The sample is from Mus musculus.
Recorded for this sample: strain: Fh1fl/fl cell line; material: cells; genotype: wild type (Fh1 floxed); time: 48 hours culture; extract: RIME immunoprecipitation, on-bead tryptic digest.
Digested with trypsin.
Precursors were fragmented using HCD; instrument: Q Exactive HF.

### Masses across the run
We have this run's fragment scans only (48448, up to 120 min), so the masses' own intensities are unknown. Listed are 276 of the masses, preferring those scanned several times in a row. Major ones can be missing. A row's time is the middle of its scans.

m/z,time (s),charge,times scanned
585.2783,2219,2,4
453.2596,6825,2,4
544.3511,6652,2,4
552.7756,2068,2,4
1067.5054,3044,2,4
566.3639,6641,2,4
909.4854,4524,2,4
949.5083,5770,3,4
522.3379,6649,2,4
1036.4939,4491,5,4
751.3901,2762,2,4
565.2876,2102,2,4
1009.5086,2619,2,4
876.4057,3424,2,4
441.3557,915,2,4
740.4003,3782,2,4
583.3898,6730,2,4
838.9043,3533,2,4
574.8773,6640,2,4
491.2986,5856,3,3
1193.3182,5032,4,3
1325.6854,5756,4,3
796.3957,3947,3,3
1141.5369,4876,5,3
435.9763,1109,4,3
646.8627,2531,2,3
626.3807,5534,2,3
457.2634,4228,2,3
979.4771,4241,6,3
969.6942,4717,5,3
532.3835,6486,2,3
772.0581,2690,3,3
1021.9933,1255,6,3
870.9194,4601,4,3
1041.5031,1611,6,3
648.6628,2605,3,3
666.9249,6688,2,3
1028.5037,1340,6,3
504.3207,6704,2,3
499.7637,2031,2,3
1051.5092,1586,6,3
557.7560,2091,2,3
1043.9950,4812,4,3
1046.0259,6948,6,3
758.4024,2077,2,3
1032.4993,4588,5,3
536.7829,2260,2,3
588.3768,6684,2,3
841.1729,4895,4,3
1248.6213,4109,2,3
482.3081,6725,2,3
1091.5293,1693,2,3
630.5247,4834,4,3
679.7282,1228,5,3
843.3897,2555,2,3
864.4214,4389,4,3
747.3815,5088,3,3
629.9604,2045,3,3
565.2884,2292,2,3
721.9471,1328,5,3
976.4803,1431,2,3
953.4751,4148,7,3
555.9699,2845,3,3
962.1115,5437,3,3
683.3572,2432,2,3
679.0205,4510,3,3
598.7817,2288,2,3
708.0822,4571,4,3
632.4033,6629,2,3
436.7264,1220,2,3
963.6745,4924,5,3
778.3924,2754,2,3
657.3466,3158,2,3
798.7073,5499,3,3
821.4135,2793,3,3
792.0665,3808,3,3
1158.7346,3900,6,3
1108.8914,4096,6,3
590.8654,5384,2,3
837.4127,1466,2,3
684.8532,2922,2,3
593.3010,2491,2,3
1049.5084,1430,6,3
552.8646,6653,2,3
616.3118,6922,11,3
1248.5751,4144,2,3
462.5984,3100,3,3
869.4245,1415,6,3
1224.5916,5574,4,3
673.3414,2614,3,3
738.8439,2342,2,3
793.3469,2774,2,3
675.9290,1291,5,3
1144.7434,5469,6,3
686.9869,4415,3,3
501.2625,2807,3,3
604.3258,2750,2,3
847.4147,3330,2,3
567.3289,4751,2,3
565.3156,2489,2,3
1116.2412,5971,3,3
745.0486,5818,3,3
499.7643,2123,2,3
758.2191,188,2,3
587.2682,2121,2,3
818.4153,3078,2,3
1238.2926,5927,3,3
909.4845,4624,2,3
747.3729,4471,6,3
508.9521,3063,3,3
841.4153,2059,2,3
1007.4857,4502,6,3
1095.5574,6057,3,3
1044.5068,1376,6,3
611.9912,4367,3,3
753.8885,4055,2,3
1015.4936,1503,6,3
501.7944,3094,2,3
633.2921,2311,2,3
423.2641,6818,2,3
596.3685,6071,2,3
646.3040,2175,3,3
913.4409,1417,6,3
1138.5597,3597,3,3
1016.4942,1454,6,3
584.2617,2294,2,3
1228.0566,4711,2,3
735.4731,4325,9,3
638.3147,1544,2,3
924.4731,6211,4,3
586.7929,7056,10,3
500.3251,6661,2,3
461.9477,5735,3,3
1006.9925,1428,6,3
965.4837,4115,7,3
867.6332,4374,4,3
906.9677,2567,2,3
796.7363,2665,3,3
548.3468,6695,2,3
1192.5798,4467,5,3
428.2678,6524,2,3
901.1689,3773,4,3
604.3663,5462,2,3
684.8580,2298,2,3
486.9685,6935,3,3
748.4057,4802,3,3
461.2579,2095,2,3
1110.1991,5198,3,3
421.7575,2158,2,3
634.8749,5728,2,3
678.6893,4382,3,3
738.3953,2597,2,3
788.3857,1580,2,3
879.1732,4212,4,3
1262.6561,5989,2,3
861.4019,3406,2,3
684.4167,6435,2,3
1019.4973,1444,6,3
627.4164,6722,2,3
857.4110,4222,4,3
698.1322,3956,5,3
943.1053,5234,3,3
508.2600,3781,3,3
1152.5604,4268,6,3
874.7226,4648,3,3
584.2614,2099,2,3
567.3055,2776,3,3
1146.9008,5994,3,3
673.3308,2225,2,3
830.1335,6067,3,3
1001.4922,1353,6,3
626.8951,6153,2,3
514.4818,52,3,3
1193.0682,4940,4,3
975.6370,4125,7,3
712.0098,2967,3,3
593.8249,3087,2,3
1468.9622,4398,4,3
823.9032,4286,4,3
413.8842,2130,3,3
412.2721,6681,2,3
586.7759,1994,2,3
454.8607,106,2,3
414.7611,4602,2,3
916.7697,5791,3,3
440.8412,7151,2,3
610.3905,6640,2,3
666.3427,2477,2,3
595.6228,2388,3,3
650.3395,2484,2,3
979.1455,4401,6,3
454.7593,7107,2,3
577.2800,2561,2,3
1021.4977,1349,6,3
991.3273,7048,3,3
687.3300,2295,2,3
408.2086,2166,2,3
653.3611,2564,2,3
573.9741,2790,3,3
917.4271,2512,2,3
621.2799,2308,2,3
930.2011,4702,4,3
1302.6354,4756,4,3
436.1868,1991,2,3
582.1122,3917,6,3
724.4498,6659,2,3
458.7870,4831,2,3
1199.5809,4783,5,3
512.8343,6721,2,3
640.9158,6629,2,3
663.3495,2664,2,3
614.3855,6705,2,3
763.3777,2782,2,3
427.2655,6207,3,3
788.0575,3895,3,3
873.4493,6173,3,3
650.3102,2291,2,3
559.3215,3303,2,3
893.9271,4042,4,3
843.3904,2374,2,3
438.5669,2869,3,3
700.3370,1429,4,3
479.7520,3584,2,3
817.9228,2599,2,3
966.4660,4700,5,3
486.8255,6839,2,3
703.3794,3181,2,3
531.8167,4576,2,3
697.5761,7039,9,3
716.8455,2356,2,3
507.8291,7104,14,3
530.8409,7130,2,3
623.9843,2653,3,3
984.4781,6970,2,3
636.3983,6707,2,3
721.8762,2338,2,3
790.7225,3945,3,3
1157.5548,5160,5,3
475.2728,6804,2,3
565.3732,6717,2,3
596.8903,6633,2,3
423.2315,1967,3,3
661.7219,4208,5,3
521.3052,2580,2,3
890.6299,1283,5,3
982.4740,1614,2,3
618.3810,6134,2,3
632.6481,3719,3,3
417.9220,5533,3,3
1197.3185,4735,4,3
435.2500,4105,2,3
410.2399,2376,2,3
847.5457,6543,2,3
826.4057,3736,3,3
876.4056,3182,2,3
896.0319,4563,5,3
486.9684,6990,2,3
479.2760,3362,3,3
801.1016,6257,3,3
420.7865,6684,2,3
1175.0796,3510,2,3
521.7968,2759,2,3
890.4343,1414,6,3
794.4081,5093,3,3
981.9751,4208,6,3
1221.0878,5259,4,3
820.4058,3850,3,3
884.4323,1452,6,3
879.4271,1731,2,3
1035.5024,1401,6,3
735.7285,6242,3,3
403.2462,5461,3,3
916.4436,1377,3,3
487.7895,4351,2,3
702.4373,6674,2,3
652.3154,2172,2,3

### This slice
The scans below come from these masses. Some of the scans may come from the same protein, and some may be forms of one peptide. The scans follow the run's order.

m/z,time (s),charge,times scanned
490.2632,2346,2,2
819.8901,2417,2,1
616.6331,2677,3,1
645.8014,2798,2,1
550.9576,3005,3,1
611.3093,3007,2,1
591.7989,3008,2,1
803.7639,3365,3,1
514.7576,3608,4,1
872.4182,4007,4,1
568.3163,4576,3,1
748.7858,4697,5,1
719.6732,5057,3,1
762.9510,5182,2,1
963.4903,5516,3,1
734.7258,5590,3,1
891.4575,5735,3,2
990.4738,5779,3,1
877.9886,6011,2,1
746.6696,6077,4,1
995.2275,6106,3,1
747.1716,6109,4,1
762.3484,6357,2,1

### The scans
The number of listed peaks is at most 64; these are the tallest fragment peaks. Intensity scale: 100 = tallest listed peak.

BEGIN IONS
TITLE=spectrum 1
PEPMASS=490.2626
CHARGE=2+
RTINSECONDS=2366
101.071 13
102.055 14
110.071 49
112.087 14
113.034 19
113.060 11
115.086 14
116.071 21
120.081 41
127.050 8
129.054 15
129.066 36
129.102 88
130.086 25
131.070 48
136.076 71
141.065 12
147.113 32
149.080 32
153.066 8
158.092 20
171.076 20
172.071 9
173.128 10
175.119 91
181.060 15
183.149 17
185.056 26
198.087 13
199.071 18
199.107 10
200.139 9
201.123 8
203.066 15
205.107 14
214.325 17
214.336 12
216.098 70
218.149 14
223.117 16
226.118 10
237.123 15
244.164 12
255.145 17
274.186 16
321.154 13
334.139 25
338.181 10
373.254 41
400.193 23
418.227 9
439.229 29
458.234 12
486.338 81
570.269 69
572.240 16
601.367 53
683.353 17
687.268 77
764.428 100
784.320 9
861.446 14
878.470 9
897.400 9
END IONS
Fragment assignments: y6 at 764.428 | y1 at 175.119 | y4 at 486.338 | Imm-Y at 136.076 | b2 at 216.098 | y5 at 601.367 | y3 at 373.254 | y1-NH3 at 158.092 | b2-NH3 at 199.071 | y2 at 274.186 | y7-NH3 at 861.446 | Imm-R-NH3 at 112.087 | b2-H2O at 198.087 | y7 at 878.470
Sequence: TNYDIVVR
Confidence: secure, 99%

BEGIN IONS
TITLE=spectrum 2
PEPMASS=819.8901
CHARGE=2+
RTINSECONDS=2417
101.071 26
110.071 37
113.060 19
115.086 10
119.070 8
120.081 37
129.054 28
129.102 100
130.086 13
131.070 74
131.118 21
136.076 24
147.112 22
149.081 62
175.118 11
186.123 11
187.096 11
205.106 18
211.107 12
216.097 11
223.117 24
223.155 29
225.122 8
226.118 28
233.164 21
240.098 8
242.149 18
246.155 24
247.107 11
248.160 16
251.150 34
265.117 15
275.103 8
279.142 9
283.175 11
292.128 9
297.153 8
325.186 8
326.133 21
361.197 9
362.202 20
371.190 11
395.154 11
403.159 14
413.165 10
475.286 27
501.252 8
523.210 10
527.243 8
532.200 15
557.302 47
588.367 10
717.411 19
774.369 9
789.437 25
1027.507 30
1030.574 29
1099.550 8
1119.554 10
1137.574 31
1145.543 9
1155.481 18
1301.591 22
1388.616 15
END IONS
Fragment assignments: Imm-H at 110.071 | b2 at 251.150 | a2 at 223.155 | Imm-Q at 101.071 | y2 at 246.155 | y12 at 1388.616 | y1 at 175.118 | b3-H2O at 361.197 | y10 at 1145.543
Sequence: HLQDLQLGDEEDAR
Confidence: probable, 90%

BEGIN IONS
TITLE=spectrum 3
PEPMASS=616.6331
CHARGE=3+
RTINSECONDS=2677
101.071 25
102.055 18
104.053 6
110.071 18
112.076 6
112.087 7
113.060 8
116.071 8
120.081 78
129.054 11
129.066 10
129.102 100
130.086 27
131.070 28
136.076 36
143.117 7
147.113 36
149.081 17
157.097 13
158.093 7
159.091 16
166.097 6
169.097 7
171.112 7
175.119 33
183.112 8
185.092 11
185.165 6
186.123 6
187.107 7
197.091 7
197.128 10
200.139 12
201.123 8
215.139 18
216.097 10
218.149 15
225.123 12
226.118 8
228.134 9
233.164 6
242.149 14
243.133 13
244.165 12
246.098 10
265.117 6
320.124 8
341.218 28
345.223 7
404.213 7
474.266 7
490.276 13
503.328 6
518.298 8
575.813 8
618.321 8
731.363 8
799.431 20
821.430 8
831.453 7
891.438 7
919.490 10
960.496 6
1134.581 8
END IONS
Fragment assignments: y1-H2O at 129.102 | Imm-F at 120.081 | y1 at 147.113 | y3 at 341.218 | y1-NH3 at 130.086 | Imm-Q at 101.071 | Imm-E at 102.055 | Imm-W at 159.091 | b4 at 490.276 | y2 at 244.165 | Imm-R-NH3 at 112.087 | y3^2 at 171.112
Sequence: RFSVQEQDWETTPPK
Confidence: probable, 90%

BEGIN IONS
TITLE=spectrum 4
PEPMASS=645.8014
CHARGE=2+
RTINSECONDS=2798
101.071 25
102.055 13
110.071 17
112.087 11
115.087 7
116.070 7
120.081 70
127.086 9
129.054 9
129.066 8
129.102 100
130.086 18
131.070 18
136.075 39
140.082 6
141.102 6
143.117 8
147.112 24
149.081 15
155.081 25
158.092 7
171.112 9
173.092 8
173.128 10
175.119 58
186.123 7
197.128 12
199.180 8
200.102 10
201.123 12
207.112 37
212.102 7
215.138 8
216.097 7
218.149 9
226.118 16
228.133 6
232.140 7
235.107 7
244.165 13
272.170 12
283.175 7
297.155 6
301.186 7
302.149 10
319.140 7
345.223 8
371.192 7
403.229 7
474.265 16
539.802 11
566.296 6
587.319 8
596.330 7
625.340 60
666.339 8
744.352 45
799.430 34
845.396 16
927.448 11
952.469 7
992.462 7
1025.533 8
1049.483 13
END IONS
Fragment assignments: Imm-F at 120.081 | y1 at 175.119 | y6 at 744.352 | y7 at 845.396 | Imm-E at 102.055 | y9 at 1049.483 | Imm-R-NH3 at 112.087 | internal PGF at 302.149 | y3 at 403.229 | y1-NH3 at 158.092 | y8 at 992.462
Sequence: GSPGFTPEDLDR
Confidence: secure, 99%

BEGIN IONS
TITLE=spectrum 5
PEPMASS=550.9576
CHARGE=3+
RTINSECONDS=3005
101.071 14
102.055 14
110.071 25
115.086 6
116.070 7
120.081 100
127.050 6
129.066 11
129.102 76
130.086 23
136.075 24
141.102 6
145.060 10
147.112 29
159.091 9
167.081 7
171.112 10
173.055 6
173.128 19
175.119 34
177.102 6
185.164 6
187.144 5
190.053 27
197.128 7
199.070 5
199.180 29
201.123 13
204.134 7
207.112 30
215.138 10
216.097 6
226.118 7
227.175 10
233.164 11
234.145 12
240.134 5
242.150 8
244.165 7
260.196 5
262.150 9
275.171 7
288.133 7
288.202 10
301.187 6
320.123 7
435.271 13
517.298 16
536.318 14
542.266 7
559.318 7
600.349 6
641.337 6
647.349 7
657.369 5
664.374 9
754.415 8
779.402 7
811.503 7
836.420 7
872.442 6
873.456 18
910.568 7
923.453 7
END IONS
Fragment assignments: Imm-F at 120.081 | y1 at 175.119 | Imm-Q at 101.071 | y4 at 536.318 | y3 at 435.271 | y2 at 288.202 | Imm-W at 159.091 | y5 at 664.374 | internal IGA at 242.150 | y6 at 779.402 | y8 at 923.453 | y5-NH3 at 647.349 | y7 at 836.420 | b5 at 600.349 | b3 at 301.187 | internal GAS at 216.097 | b6 at 657.369
Sequence: KATWIGASGDQTFLR
Confidence: secure, 99%

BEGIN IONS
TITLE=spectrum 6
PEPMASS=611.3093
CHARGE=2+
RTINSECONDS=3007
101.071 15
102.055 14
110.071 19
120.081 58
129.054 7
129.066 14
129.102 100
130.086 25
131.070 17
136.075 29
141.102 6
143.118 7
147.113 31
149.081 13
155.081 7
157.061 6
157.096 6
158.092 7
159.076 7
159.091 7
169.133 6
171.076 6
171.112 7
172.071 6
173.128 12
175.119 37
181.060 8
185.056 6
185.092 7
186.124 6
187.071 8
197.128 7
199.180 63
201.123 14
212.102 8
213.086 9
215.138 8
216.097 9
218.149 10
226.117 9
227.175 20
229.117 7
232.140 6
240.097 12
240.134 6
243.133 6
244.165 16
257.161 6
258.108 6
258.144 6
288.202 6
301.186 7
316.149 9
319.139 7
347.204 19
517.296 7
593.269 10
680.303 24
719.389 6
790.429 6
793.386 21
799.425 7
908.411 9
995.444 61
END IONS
Fragment assignments: a2 at 199.180 | y9 at 995.444 | y1 at 175.119 | y6 at 680.303 | y7 at 793.386 | b2 at 227.175 | y3 at 347.204 | y5 at 593.269 | y8 at 908.411 | internal LSD at 316.149 | y1-NH3 at 158.092
Sequence: LLSDLSMDTAR
Confidence: secure, 99%

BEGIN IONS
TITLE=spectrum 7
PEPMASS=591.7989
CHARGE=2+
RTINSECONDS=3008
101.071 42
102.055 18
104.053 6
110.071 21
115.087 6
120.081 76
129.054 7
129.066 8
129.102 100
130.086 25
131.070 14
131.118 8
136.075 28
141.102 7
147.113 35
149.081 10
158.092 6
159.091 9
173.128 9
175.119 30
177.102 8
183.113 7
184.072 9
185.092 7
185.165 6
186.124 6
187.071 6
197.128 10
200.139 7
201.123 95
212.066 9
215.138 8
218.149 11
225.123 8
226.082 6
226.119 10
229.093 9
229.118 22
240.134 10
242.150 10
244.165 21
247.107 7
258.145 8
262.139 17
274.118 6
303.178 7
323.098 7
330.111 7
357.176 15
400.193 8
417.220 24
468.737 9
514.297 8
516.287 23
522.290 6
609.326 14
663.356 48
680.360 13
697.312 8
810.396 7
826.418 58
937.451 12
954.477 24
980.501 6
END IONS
Fragment assignments: a2 at 201.123 | Imm-F at 120.081 | y6 at 826.418 | y5 at 663.356 | Imm-Q at 101.071 | y1 at 175.119 | Imm-Y at 136.075 | y3 at 417.220 | y7 at 954.477 | y4 at 516.287 | b2 at 229.118 | b3 at 357.176 | y7-NH3 at 937.451 | internal IQ at 242.150 | y3-NH3 at 400.193 | y2 at 303.178 | y1-NH3 at 158.092
Sequence: DIQYFVNQR
Confidence: secure, 99%

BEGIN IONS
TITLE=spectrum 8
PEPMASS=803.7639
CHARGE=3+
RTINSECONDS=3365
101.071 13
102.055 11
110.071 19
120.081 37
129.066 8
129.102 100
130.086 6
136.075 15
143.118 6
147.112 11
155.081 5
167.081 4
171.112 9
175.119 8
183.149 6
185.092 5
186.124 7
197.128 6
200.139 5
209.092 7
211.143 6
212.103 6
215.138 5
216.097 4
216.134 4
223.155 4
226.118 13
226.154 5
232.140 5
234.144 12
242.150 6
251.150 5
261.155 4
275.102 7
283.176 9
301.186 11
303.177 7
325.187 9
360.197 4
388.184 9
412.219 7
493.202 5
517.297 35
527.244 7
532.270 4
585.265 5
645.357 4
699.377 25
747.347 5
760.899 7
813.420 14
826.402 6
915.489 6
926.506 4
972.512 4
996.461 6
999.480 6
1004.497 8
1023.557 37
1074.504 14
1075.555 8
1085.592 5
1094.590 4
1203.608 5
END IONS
Fragment assignments: y8 at 1023.557 | y5 at 699.377 | Imm-H at 110.071 | y6 at 813.420 | Imm-E at 102.055 | internal PLN at 325.187 | b2 at 171.112 | y1 at 175.119 | a2 at 143.118 | internal PEEH at 493.202 | b10 at 1085.592 | b9 at 972.512 | y9 at 1094.590 | y3 at 360.197 | y7 at 926.506
Sequence: VAPEEHPVLLTEAPLNPK(+114.03)ANR
Confidence: probable, 85%
Close rivals: something else, outside chance, 15%

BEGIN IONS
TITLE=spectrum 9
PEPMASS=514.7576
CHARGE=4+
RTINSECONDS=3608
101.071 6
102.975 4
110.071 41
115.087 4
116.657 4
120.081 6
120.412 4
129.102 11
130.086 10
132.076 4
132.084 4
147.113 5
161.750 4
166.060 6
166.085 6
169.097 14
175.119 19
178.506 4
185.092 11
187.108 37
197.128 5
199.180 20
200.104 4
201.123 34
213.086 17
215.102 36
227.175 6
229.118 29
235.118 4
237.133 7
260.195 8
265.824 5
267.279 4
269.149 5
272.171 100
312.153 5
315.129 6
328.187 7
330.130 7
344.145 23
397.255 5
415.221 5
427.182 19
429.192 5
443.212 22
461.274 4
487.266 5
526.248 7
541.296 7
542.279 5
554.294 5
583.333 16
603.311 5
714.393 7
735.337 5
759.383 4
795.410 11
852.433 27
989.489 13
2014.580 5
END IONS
Fragment assignments: Imm-H at 110.071 | a2 at 187.108 | b2 at 215.102 | y7 at 852.433 | internal DID at 344.145 | b4 at 443.212 | internal DVPD at 427.182 | y4 at 583.333 | y8 at 989.489 | y1-H2O at 129.102 | y6 at 795.410 | y1-NH3 at 130.086 | y2 at 260.195 | internal PDVDV at 526.248 | b3 at 328.187 | internal DVD at 330.130 | b5 at 542.279 | y1 at 147.113 | internal DVP at 312.153 | y3 at 397.255
Sequence: VDIDVPDVDVHGPDWHLK
Confidence: secure, 99%

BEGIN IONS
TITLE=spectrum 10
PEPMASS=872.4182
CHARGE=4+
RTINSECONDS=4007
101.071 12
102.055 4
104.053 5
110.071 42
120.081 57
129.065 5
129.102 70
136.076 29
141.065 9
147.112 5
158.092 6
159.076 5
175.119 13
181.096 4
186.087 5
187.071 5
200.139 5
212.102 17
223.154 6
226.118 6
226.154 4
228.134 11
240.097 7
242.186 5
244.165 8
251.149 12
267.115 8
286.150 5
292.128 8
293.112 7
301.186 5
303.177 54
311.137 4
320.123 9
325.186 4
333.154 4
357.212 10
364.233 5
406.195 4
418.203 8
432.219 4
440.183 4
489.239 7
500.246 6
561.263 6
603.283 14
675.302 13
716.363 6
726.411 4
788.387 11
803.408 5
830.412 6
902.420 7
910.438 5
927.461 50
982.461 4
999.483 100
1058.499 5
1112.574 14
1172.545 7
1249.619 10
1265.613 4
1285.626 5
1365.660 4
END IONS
Fragment assignments: none
Sequence: unassigned

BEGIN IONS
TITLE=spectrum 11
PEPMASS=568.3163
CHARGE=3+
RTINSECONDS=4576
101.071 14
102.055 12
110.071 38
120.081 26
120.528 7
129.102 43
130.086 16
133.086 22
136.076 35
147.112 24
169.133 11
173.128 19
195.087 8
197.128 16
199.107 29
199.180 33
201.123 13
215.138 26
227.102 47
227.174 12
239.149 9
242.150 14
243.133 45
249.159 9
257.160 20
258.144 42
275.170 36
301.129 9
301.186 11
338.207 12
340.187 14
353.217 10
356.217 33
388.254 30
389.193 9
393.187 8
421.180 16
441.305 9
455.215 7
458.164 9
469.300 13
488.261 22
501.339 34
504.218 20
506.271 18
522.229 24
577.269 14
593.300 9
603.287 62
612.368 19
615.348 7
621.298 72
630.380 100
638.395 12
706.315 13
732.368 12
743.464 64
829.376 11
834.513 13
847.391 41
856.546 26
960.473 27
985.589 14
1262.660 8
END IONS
Fragment assignments: y5 at 630.380 | b6 at 621.298 | y6 at 743.464 | b6-H2O at 603.287 | internal PE at 227.102 | internal EL at 243.133 | y1-H2O at 129.102 | y2-NH3 at 258.144 | b8 at 847.391 | Imm-H at 110.071 | y2 at 275.170 | y4 at 501.339 | internal LI-CO at 199.180 | internal ELI at 356.217 | y3 at 388.254 | internal PE-CO at 199.107 | b9 at 960.473 | internal EL-CO at 215.138 | y7 at 856.546 | b5 at 522.229 | y1 at 147.112 | b5-H2O at 504.218 | y2-H2O at 257.160 | y5-H2O at 612.368 | internal TV-CO at 173.128 | internal PAHTV at 506.271 | y1-NH3 at 130.086 | internal VP at 197.128 | b4 at 421.180 | internal LQ at 242.150 | Imm-Q at 101.071 | internal PEL at 340.187 | y8 at 985.589 | internal TV at 201.123 | internal LIEL at 469.300 | internal LI at 227.174 | Imm-E at 102.055 | internal ELI-H2O at 338.207 | b8-H2O at 829.376 | internal VP-CO at 169.133 | a6 at 593.300 | a4 at 393.187
Sequence: DPAHTVPELIELLQK
Confidence: secure, 99%

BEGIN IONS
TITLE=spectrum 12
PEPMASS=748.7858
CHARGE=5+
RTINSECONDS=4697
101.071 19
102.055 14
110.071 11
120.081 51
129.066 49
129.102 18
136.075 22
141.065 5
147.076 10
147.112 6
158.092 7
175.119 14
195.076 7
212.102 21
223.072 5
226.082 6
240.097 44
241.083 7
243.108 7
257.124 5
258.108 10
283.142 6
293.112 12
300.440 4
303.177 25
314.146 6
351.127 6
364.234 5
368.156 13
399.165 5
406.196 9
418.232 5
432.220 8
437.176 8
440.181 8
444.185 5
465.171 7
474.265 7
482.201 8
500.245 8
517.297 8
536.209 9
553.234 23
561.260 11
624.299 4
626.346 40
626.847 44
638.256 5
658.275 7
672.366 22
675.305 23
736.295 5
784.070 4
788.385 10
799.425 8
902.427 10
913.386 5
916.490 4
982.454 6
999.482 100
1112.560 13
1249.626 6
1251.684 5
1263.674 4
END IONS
Fragment assignments: b10 at 999.482 | Imm-F at 120.081 | y13-NH3^2 isotope at 626.847 | y13-NH3^2 at 626.346 | b6 at 675.305 | internal PGG at 212.102 | a1 at 101.071 | y1-H2O at 129.102 | Imm-E at 102.055 | b5 at 561.260 | internal DAA at 258.108 | b7 at 788.385 | a2 at 158.092 | b6-NH3 at 658.275 | b10-NH3 at 982.454 | y1 at 147.112 | y13-NH3 at 1251.684
Sequence: QGFDLNIPGGEIDTSLKAPDVDVSVAGPDAALKAEVK via the M+3 peak
Confidence: uncertain, 55%
Close rivals: something else, uncertain, 45%

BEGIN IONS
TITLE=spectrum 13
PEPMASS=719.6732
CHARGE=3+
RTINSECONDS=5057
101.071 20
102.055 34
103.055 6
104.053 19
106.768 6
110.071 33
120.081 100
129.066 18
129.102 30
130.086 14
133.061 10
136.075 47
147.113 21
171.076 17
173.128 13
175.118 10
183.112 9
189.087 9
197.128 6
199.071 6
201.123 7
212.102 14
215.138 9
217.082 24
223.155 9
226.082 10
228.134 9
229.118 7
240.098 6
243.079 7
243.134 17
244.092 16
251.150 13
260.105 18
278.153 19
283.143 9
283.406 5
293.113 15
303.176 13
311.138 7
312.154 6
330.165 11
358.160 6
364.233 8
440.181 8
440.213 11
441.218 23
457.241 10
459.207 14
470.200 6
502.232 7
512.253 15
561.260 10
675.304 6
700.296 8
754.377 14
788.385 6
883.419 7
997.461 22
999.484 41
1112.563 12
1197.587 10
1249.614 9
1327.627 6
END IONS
Fragment assignments: Imm-Y at 136.075 | Imm-E at 102.055 | y1-H2O at 129.102 | b2 at 217.082 | y3 at 441.218 | y8 at 997.461 | y1 at 147.113 | Imm-Q at 101.071 | Imm-M at 104.053 | y2 at 278.153 | y4 at 512.253 | b4 at 459.207 | y1-NH3 at 130.086 | y6 at 754.377 | b3 at 330.165 | y10 at 1197.587 | a2 at 189.087 | b6-H2O at 700.296 | y7 at 883.419 | internal LEMQ at 502.232 | b2-H2O at 199.071 | internal DLE at 358.160 | b3-H2O at 312.154
Sequence: TDLEMQIESLNEELAYMK
Confidence: secure, 99%

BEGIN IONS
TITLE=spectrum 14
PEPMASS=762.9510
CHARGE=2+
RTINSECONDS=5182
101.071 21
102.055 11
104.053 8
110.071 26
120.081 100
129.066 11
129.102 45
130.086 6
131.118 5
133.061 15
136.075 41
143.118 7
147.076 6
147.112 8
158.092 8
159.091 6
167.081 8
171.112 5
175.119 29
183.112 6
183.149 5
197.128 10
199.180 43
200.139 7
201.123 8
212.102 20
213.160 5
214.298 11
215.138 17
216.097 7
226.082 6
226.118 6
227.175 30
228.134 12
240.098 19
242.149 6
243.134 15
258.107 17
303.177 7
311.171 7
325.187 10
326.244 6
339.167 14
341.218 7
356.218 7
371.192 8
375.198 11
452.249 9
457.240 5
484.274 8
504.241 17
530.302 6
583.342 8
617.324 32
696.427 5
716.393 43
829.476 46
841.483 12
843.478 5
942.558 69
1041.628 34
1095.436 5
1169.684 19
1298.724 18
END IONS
Fragment assignments: y8 at 942.558 | y7 at 829.476 | a2 at 199.180 | y6 at 716.393 | y9 at 1041.628 | y5 at 617.324 | b2 at 227.175 | y1 at 175.119 | Imm-Q at 101.071 | internal EQ-H2O at 240.098 | y10 at 1169.684 | y11 at 1298.724 | internal LE-CO at 215.138 | y4 at 504.241 | internal EQ at 258.107 | internal LE at 243.134 | internal QV at 228.134 | y3 at 375.198 | Imm-E at 102.055 | internal LEQ at 371.192 | b5 at 583.342 | y1-NH3 at 158.092 | b4 at 484.274 | b3 at 356.218 | internal QV-CO at 200.139 | internal QVL at 341.218 | internal VLL at 326.244 | internal VL at 213.160 | b6 at 696.427
Sequence: LLEQVLLVLEAER
Confidence: secure, 99%

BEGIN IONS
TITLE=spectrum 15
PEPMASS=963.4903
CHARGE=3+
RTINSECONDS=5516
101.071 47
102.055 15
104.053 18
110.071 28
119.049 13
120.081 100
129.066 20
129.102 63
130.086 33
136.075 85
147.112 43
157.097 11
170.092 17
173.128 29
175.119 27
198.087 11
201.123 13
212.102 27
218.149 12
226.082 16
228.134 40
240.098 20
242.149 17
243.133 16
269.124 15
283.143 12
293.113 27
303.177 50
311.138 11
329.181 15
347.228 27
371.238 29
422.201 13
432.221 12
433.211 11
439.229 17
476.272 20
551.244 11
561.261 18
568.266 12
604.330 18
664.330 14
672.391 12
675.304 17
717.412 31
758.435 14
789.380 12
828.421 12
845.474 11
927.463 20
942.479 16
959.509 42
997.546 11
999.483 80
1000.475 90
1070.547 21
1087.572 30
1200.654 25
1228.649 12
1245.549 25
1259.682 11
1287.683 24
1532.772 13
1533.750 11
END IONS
Fragment assignments: Imm-F at 120.081 | y1-H2O at 129.102 | Imm-Q at 101.071 | y1 at 147.112 | y8 at 959.509 | y1-NH3 at 130.086 | y6 at 717.412 | y9 at 1087.572 | y3 at 347.228 | b3 at 212.102 | y10 at 1200.654 | y11 at 1287.683 | y9-NH3 at 1070.547 | y4 at 476.272 | Imm-M at 104.053 | y5 at 604.330 | b5 at 439.229 | y8-NH3 at 942.479 | internal PGN at 269.124 | internal SLQ at 329.181 | Imm-E at 102.055 | b7-NH3 at 664.330 | b5-NH3 at 422.201 | y13 at 1532.772 | b8 at 828.421 | b6 at 568.266 | b6-NH3 at 551.244 | y7 at 845.474
Sequence: GPGNLELFSLQSLNMSLQNQLQESLK
Confidence: probable, 90%

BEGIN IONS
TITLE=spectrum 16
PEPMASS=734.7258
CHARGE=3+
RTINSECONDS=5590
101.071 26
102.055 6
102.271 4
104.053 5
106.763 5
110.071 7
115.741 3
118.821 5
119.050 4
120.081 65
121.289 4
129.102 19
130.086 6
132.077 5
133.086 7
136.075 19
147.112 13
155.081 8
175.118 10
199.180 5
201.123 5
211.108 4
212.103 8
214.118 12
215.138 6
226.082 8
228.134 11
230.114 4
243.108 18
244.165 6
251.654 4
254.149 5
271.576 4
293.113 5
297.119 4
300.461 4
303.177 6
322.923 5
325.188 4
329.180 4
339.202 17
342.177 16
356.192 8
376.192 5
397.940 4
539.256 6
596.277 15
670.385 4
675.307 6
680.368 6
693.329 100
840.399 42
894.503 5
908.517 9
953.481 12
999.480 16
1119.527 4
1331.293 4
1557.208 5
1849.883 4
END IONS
Fragment assignments: y7 at 693.329 | Imm-F at 120.081 | y8 at 840.399 | Imm-Q at 101.071 | Imm-Y at 136.075 | internal NQ at 243.108 | internal QPL at 339.202 | b3 at 342.177 | y6 at 596.277 | y9 at 953.481 | b2 at 214.118 | internal LN at 228.134 | y1 at 175.118 | internal LNQ at 356.192 | internal QT-H2O at 212.103 | internal PG at 155.081 | internal TI at 215.138 | y5 at 539.256 | b6 at 680.368 | y4 at 376.192 | b8 at 894.503 | internal QT at 230.114
Sequence: VNQPLQTILNQLFPGYGSGR
Confidence: secure, 99%

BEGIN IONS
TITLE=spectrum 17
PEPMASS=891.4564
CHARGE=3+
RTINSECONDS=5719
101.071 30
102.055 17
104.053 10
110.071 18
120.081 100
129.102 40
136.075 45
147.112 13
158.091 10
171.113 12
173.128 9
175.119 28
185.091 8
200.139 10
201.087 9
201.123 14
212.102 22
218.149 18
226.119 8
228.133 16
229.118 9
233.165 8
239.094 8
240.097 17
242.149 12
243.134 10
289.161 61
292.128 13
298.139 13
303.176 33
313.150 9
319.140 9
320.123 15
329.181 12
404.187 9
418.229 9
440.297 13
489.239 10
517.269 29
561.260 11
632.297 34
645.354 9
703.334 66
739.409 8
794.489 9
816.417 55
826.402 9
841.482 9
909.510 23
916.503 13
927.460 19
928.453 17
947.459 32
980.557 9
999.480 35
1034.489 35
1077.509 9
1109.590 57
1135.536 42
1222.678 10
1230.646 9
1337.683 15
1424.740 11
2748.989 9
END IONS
Fragment assignments: y7 at 703.334 | y3 at 289.161 | b11 at 1109.590 | y8 at 816.417 | y11 at 1135.536 | y10 at 1034.489 | y6 at 632.297 | y9 at 947.459 | y5 at 517.269 | y1 at 175.119 | b9 at 909.510 | Imm-E at 102.055 | internal TSM at 320.123 | internal SL at 201.123 | b4 at 440.297 | b2 at 171.113 | b14 at 1424.740 | b12 at 1222.678 | y1-NH3 at 158.091 | Imm-M at 104.053 | internal EI at 243.134 | y4 at 404.187 | b10 at 980.557 | b8 at 794.489 | internal LD at 229.118 | internal AE at 201.087 | internal SL-CO at 173.128
Sequence: GIIRPGSLDAEIDSLTSMLADLDGGR
Confidence: secure, 99%

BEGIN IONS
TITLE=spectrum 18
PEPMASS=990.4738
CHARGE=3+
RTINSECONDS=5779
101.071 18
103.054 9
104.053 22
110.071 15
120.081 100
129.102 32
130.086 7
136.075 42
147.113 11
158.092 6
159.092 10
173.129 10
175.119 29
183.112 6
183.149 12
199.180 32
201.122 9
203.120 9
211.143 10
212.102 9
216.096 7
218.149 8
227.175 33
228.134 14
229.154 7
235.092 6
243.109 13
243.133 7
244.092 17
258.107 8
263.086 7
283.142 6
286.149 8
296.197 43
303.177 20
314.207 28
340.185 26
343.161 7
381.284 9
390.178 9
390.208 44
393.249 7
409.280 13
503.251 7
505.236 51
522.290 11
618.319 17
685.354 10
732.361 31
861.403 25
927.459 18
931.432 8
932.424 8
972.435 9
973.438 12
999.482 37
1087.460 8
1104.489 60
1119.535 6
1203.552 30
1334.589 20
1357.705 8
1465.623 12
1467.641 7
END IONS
Fragment assignments: Imm-F at 120.081 | y9 at 1104.489 | y4 at 505.236 | y3 at 390.208 | b3-H2O at 296.197 | Imm-Y at 136.075 | b2 at 227.175 | a2 at 199.180 | y6 at 732.361 | y10 at 1203.552 | y1 at 175.119 | b3 at 314.207 | internal PLE at 340.185 | y7 at 861.403 | Imm-M at 104.053 | y11 at 1334.589 | y2 at 303.177 | Imm-Q at 101.071 | y5 at 618.319 | internal DQ at 244.092 | internal NI at 228.134 | b4-H2O at 409.280 | internal NQ at 243.109 | internal LP-CO at 183.149 | Imm-W at 159.092 | internal LP at 211.143 | internal LS-CO at 173.129 | internal LS at 201.122 | y8-NH3 at 972.435 | internal NQF at 390.178 | y2-NH3 at 286.149 | internal QE at 258.107 | b11 at 1357.705 | y9-NH3 at 1087.460 | internal LE at 243.133 | internal MM at 263.086 | internal VDQ at 343.161 | internal SQ at 216.096 | internal PLEY at 503.251 | internal MM-CO at 235.092 | y1-NH3 at 158.092 | internal LS-H2O at 183.112
Sequence: LLSLPLEYWNQFMMVDQENIDSQR
Confidence: secure, 99%

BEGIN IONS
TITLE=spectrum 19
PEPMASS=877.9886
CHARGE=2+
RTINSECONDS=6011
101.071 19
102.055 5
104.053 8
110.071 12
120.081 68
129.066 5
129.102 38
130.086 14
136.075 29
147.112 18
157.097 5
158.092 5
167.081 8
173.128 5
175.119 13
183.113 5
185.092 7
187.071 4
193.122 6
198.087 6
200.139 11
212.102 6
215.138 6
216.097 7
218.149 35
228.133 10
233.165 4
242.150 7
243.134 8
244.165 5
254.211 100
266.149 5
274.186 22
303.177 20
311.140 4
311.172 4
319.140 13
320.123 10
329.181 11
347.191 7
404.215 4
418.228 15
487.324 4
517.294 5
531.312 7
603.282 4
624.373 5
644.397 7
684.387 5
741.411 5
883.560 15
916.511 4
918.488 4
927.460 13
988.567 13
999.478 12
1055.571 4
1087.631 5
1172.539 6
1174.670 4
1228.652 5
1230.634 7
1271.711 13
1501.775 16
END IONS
Fragment assignments: none
Sequence: unidentified

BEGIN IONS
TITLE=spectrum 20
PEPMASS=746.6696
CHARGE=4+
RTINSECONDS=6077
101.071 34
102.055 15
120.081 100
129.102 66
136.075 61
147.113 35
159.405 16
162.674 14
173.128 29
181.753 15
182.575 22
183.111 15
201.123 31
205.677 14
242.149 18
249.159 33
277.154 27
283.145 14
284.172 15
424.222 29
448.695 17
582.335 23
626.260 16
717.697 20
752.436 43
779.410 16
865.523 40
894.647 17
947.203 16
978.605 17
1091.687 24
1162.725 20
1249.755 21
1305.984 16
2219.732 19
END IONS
Fragment assignments: Imm-F at 120.081 | y1-H2O at 129.102 | Imm-Y at 136.075 | y7 at 752.436 | y8 at 865.523 | y1 at 147.113 | Imm-Q at 101.071 | a2 at 249.159 | internal LS at 201.123 | internal LS-CO at 173.128 | b3 at 424.222 | b2 at 277.154 | y10 at 1091.687 | y5 at 582.335 | y12 at 1249.755 | y11 at 1162.725 | internal QL at 242.149 | y9 at 978.605 | b6 at 779.410 | y2 at 284.172 | internal LS-H2O at 183.111
Sequence: LYFLNQLGDLSLSAAQSALLLGIGLQHK
Confidence: probable, 90%

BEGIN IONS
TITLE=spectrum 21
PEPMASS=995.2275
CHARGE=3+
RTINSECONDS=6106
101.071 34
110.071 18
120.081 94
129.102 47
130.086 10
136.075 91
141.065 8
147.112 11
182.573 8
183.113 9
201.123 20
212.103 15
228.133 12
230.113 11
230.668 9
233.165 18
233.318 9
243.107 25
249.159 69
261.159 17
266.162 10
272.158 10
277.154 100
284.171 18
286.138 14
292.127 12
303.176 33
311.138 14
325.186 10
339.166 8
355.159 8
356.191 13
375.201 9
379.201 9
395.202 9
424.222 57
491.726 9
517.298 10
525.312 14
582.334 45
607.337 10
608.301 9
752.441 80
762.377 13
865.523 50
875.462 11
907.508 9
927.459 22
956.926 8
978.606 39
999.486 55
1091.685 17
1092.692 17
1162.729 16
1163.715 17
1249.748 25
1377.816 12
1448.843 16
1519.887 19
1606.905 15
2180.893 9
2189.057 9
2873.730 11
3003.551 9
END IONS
The same neutral mass as scan 20, in a different charge state and at about the same time. Recurring here: scan 20's y2, y5, y7, y8, y9, y10, y11 and y12.
Fragment assignments: b2 at 277.154 | Imm-F at 120.081 | Imm-Y at 136.075 | y7 at 752.441 | a2 at 249.159 | b3 at 424.222 | y8 at 865.523 | y1-H2O at 129.102 | y5 at 582.334 | y9 at 978.606 | Imm-Q at 101.071 | y12 at 1249.748 | internal NQ at 243.107 | internal LS at 201.123 | y15 at 1519.887 | y2 at 284.171 | Imm-H at 110.071 | internal FL-CO at 233.165 | y10 isotope at 1092.692 | y10 at 1091.685 | internal FL at 261.159 | y14 at 1448.843 | y11 at 1162.729 | internal SAA-H2O at 212.103 | internal LGD at 286.138 | internal YF at 311.138 | y4 at 525.312 | b6-NH3 at 762.377 | internal LNQ at 356.191 | y13 at 1377.816 | internal LN at 228.133 | internal SAA at 230.113 | b7-NH3 at 875.462 | y1 at 147.112 | internal LSA at 272.158 | y1-NH3 at 130.086 | y2-H2O at 266.162 | internal FLN at 375.201 | y3-NH3 at 395.202 | internal LS-H2O at 183.113
Sequence: LYFLNQLGDLSLSAAQSALLLGIGLQHK
Confidence: secure, 99%

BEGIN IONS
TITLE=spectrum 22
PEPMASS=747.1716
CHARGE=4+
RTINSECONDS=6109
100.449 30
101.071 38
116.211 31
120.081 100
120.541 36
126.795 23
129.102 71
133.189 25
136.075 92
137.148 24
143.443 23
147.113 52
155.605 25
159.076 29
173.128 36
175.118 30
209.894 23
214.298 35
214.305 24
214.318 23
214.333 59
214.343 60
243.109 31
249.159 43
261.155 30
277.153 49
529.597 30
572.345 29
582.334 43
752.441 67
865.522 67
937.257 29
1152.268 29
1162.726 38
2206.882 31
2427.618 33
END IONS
Fragment assignments: Imm-F at 120.081 | Imm-Y at 136.075 | y1-H2O at 129.102 | y7 at 752.441 | y8 at 865.522 | y1 at 147.113 | b2 at 277.153 | a2 at 249.159 | y5 at 582.334 | Imm-Q at 101.071 | y11 at 1162.726
Sequence: LYFLNQLGDLSLSAAQSALLLGIGLQHK via the M+2 peak
Confidence: uncertain, 55%
Close rivals: something else, uncertain, 45%

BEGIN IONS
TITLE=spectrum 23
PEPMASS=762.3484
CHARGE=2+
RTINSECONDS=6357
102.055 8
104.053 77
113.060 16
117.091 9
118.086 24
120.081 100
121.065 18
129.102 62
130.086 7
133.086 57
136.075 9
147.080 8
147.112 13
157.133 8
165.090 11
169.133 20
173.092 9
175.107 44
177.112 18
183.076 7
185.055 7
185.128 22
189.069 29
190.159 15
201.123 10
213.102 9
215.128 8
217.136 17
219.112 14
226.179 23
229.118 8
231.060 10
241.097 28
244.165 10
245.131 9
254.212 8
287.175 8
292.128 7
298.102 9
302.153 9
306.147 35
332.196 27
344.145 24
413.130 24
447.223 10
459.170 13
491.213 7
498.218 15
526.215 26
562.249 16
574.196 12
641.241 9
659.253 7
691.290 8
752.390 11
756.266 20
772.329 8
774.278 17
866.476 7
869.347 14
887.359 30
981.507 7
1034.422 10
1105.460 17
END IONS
Fragment assignments: Imm-F at 120.081 | Imm-M at 104.053 | y2 at 175.107 | y3 at 306.147 | b8 at 887.359 | internal MG at 189.069 | internal IFA at 332.196 | b5-H2O at 526.215 | y1 at 118.086 | internal DDI at 344.145 | b4-H2O at 413.130 | internal AL at 185.128 | b7-H2O at 756.266 | internal LM-CO at 217.136 | b7 at 774.278 | b10 at 1105.460 | internal FA at 219.112 | b8-H2O at 869.347 | internal DDID at 459.170 | internal DD at 231.060 | internal DI-CO at 201.123 | internal DIFA at 447.223 | b9 at 1034.422 | b6-H2O at 641.241 | internal LMG at 302.153 | internal LM at 245.131 | b3-H2O at 298.102 | a2 at 173.092 | a1 at 102.055 | internal AL-CO at 157.133 | internal DI at 229.118 | b6 at 659.253 | b2-H2O at 183.076 | internal DDIF at 491.213
Sequence: EADDIDDIFALMGV
Confidence: secure, 99%

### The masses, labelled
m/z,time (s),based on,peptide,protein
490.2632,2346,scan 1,TNYDIVVR,Pum3
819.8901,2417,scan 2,HLQDLQLGDEEDAR,Bms1
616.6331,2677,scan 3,RFSVQEQDWETTPPK,Emg1
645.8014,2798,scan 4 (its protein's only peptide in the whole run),GSPGFTPEDLDR,Bcar1 (rests on one peptide)
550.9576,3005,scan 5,KATWIGASGDQTFLR,Mycbp2
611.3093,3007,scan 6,LLSDLSMDTAR,Ccdc14
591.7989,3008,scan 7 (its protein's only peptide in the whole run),DIQYFVNQR,Pstpip2 (rests on one peptide)
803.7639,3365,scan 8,VAPEEHPVLLTEAPLNPK(+114.03)ANR,Actg1 (or a close relative)
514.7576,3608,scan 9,VDIDVPDVDVHGPDWHLK,Ahnak
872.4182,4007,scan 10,not assigned,-
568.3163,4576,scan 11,DPAHTVPELIELLQK,Pum3
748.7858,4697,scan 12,QGFDLNIPGGEIDTSLKAPDVDVSVAGPDAALKAEVK via the M+3 peak (uncertain),"Ahnak, if the peptide is right"
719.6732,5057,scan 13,TDLEMQIESLNEELAYMK,-
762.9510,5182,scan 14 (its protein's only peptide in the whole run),LLEQVLLVLEAER,Nop9 (rests on one peptide)
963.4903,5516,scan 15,GPGNLELFSLQSLNMSLQNQLQESLK,Ccdc14
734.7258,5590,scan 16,VNQPLQTILNQLFPGYGSGR,Uhrf1
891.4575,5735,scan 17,GIIRPGSLDAEIDSLTSMLADLDGGR,Trip6
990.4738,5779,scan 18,LLSLPLEYWNQFMMVDQENIDSQR,Racgap1
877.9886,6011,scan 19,not assigned,-
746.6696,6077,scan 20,LYFLNQLGDLSLSAAQSALLLGIGLQHK,Nat10
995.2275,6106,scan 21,LYFLNQLGDLSLSAAQSALLLGIGLQHK,Nat10
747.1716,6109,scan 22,LYFLNQLGDLSLSAAQSALLLGIGLQHK via the M+2 peak (uncertain),"Nat10, if the peptide is right"
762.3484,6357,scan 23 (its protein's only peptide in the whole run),EADDIDDIFALMGV,Nepro (rests on one peptide)

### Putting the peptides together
- Scans 1 and 11: 2 peptides of Pumilio homolog 3 (Pum3, Q8BKS9). These scans cover residues 129-136 and 449-463 of its 647 residues.
- Scans 6 and 15: 2 peptides of Coiled-coil domain-containing protein 14 (Ccdc14, Q8K2J4). These scans cover residues 504-529 and 636-646 of its 934 residues.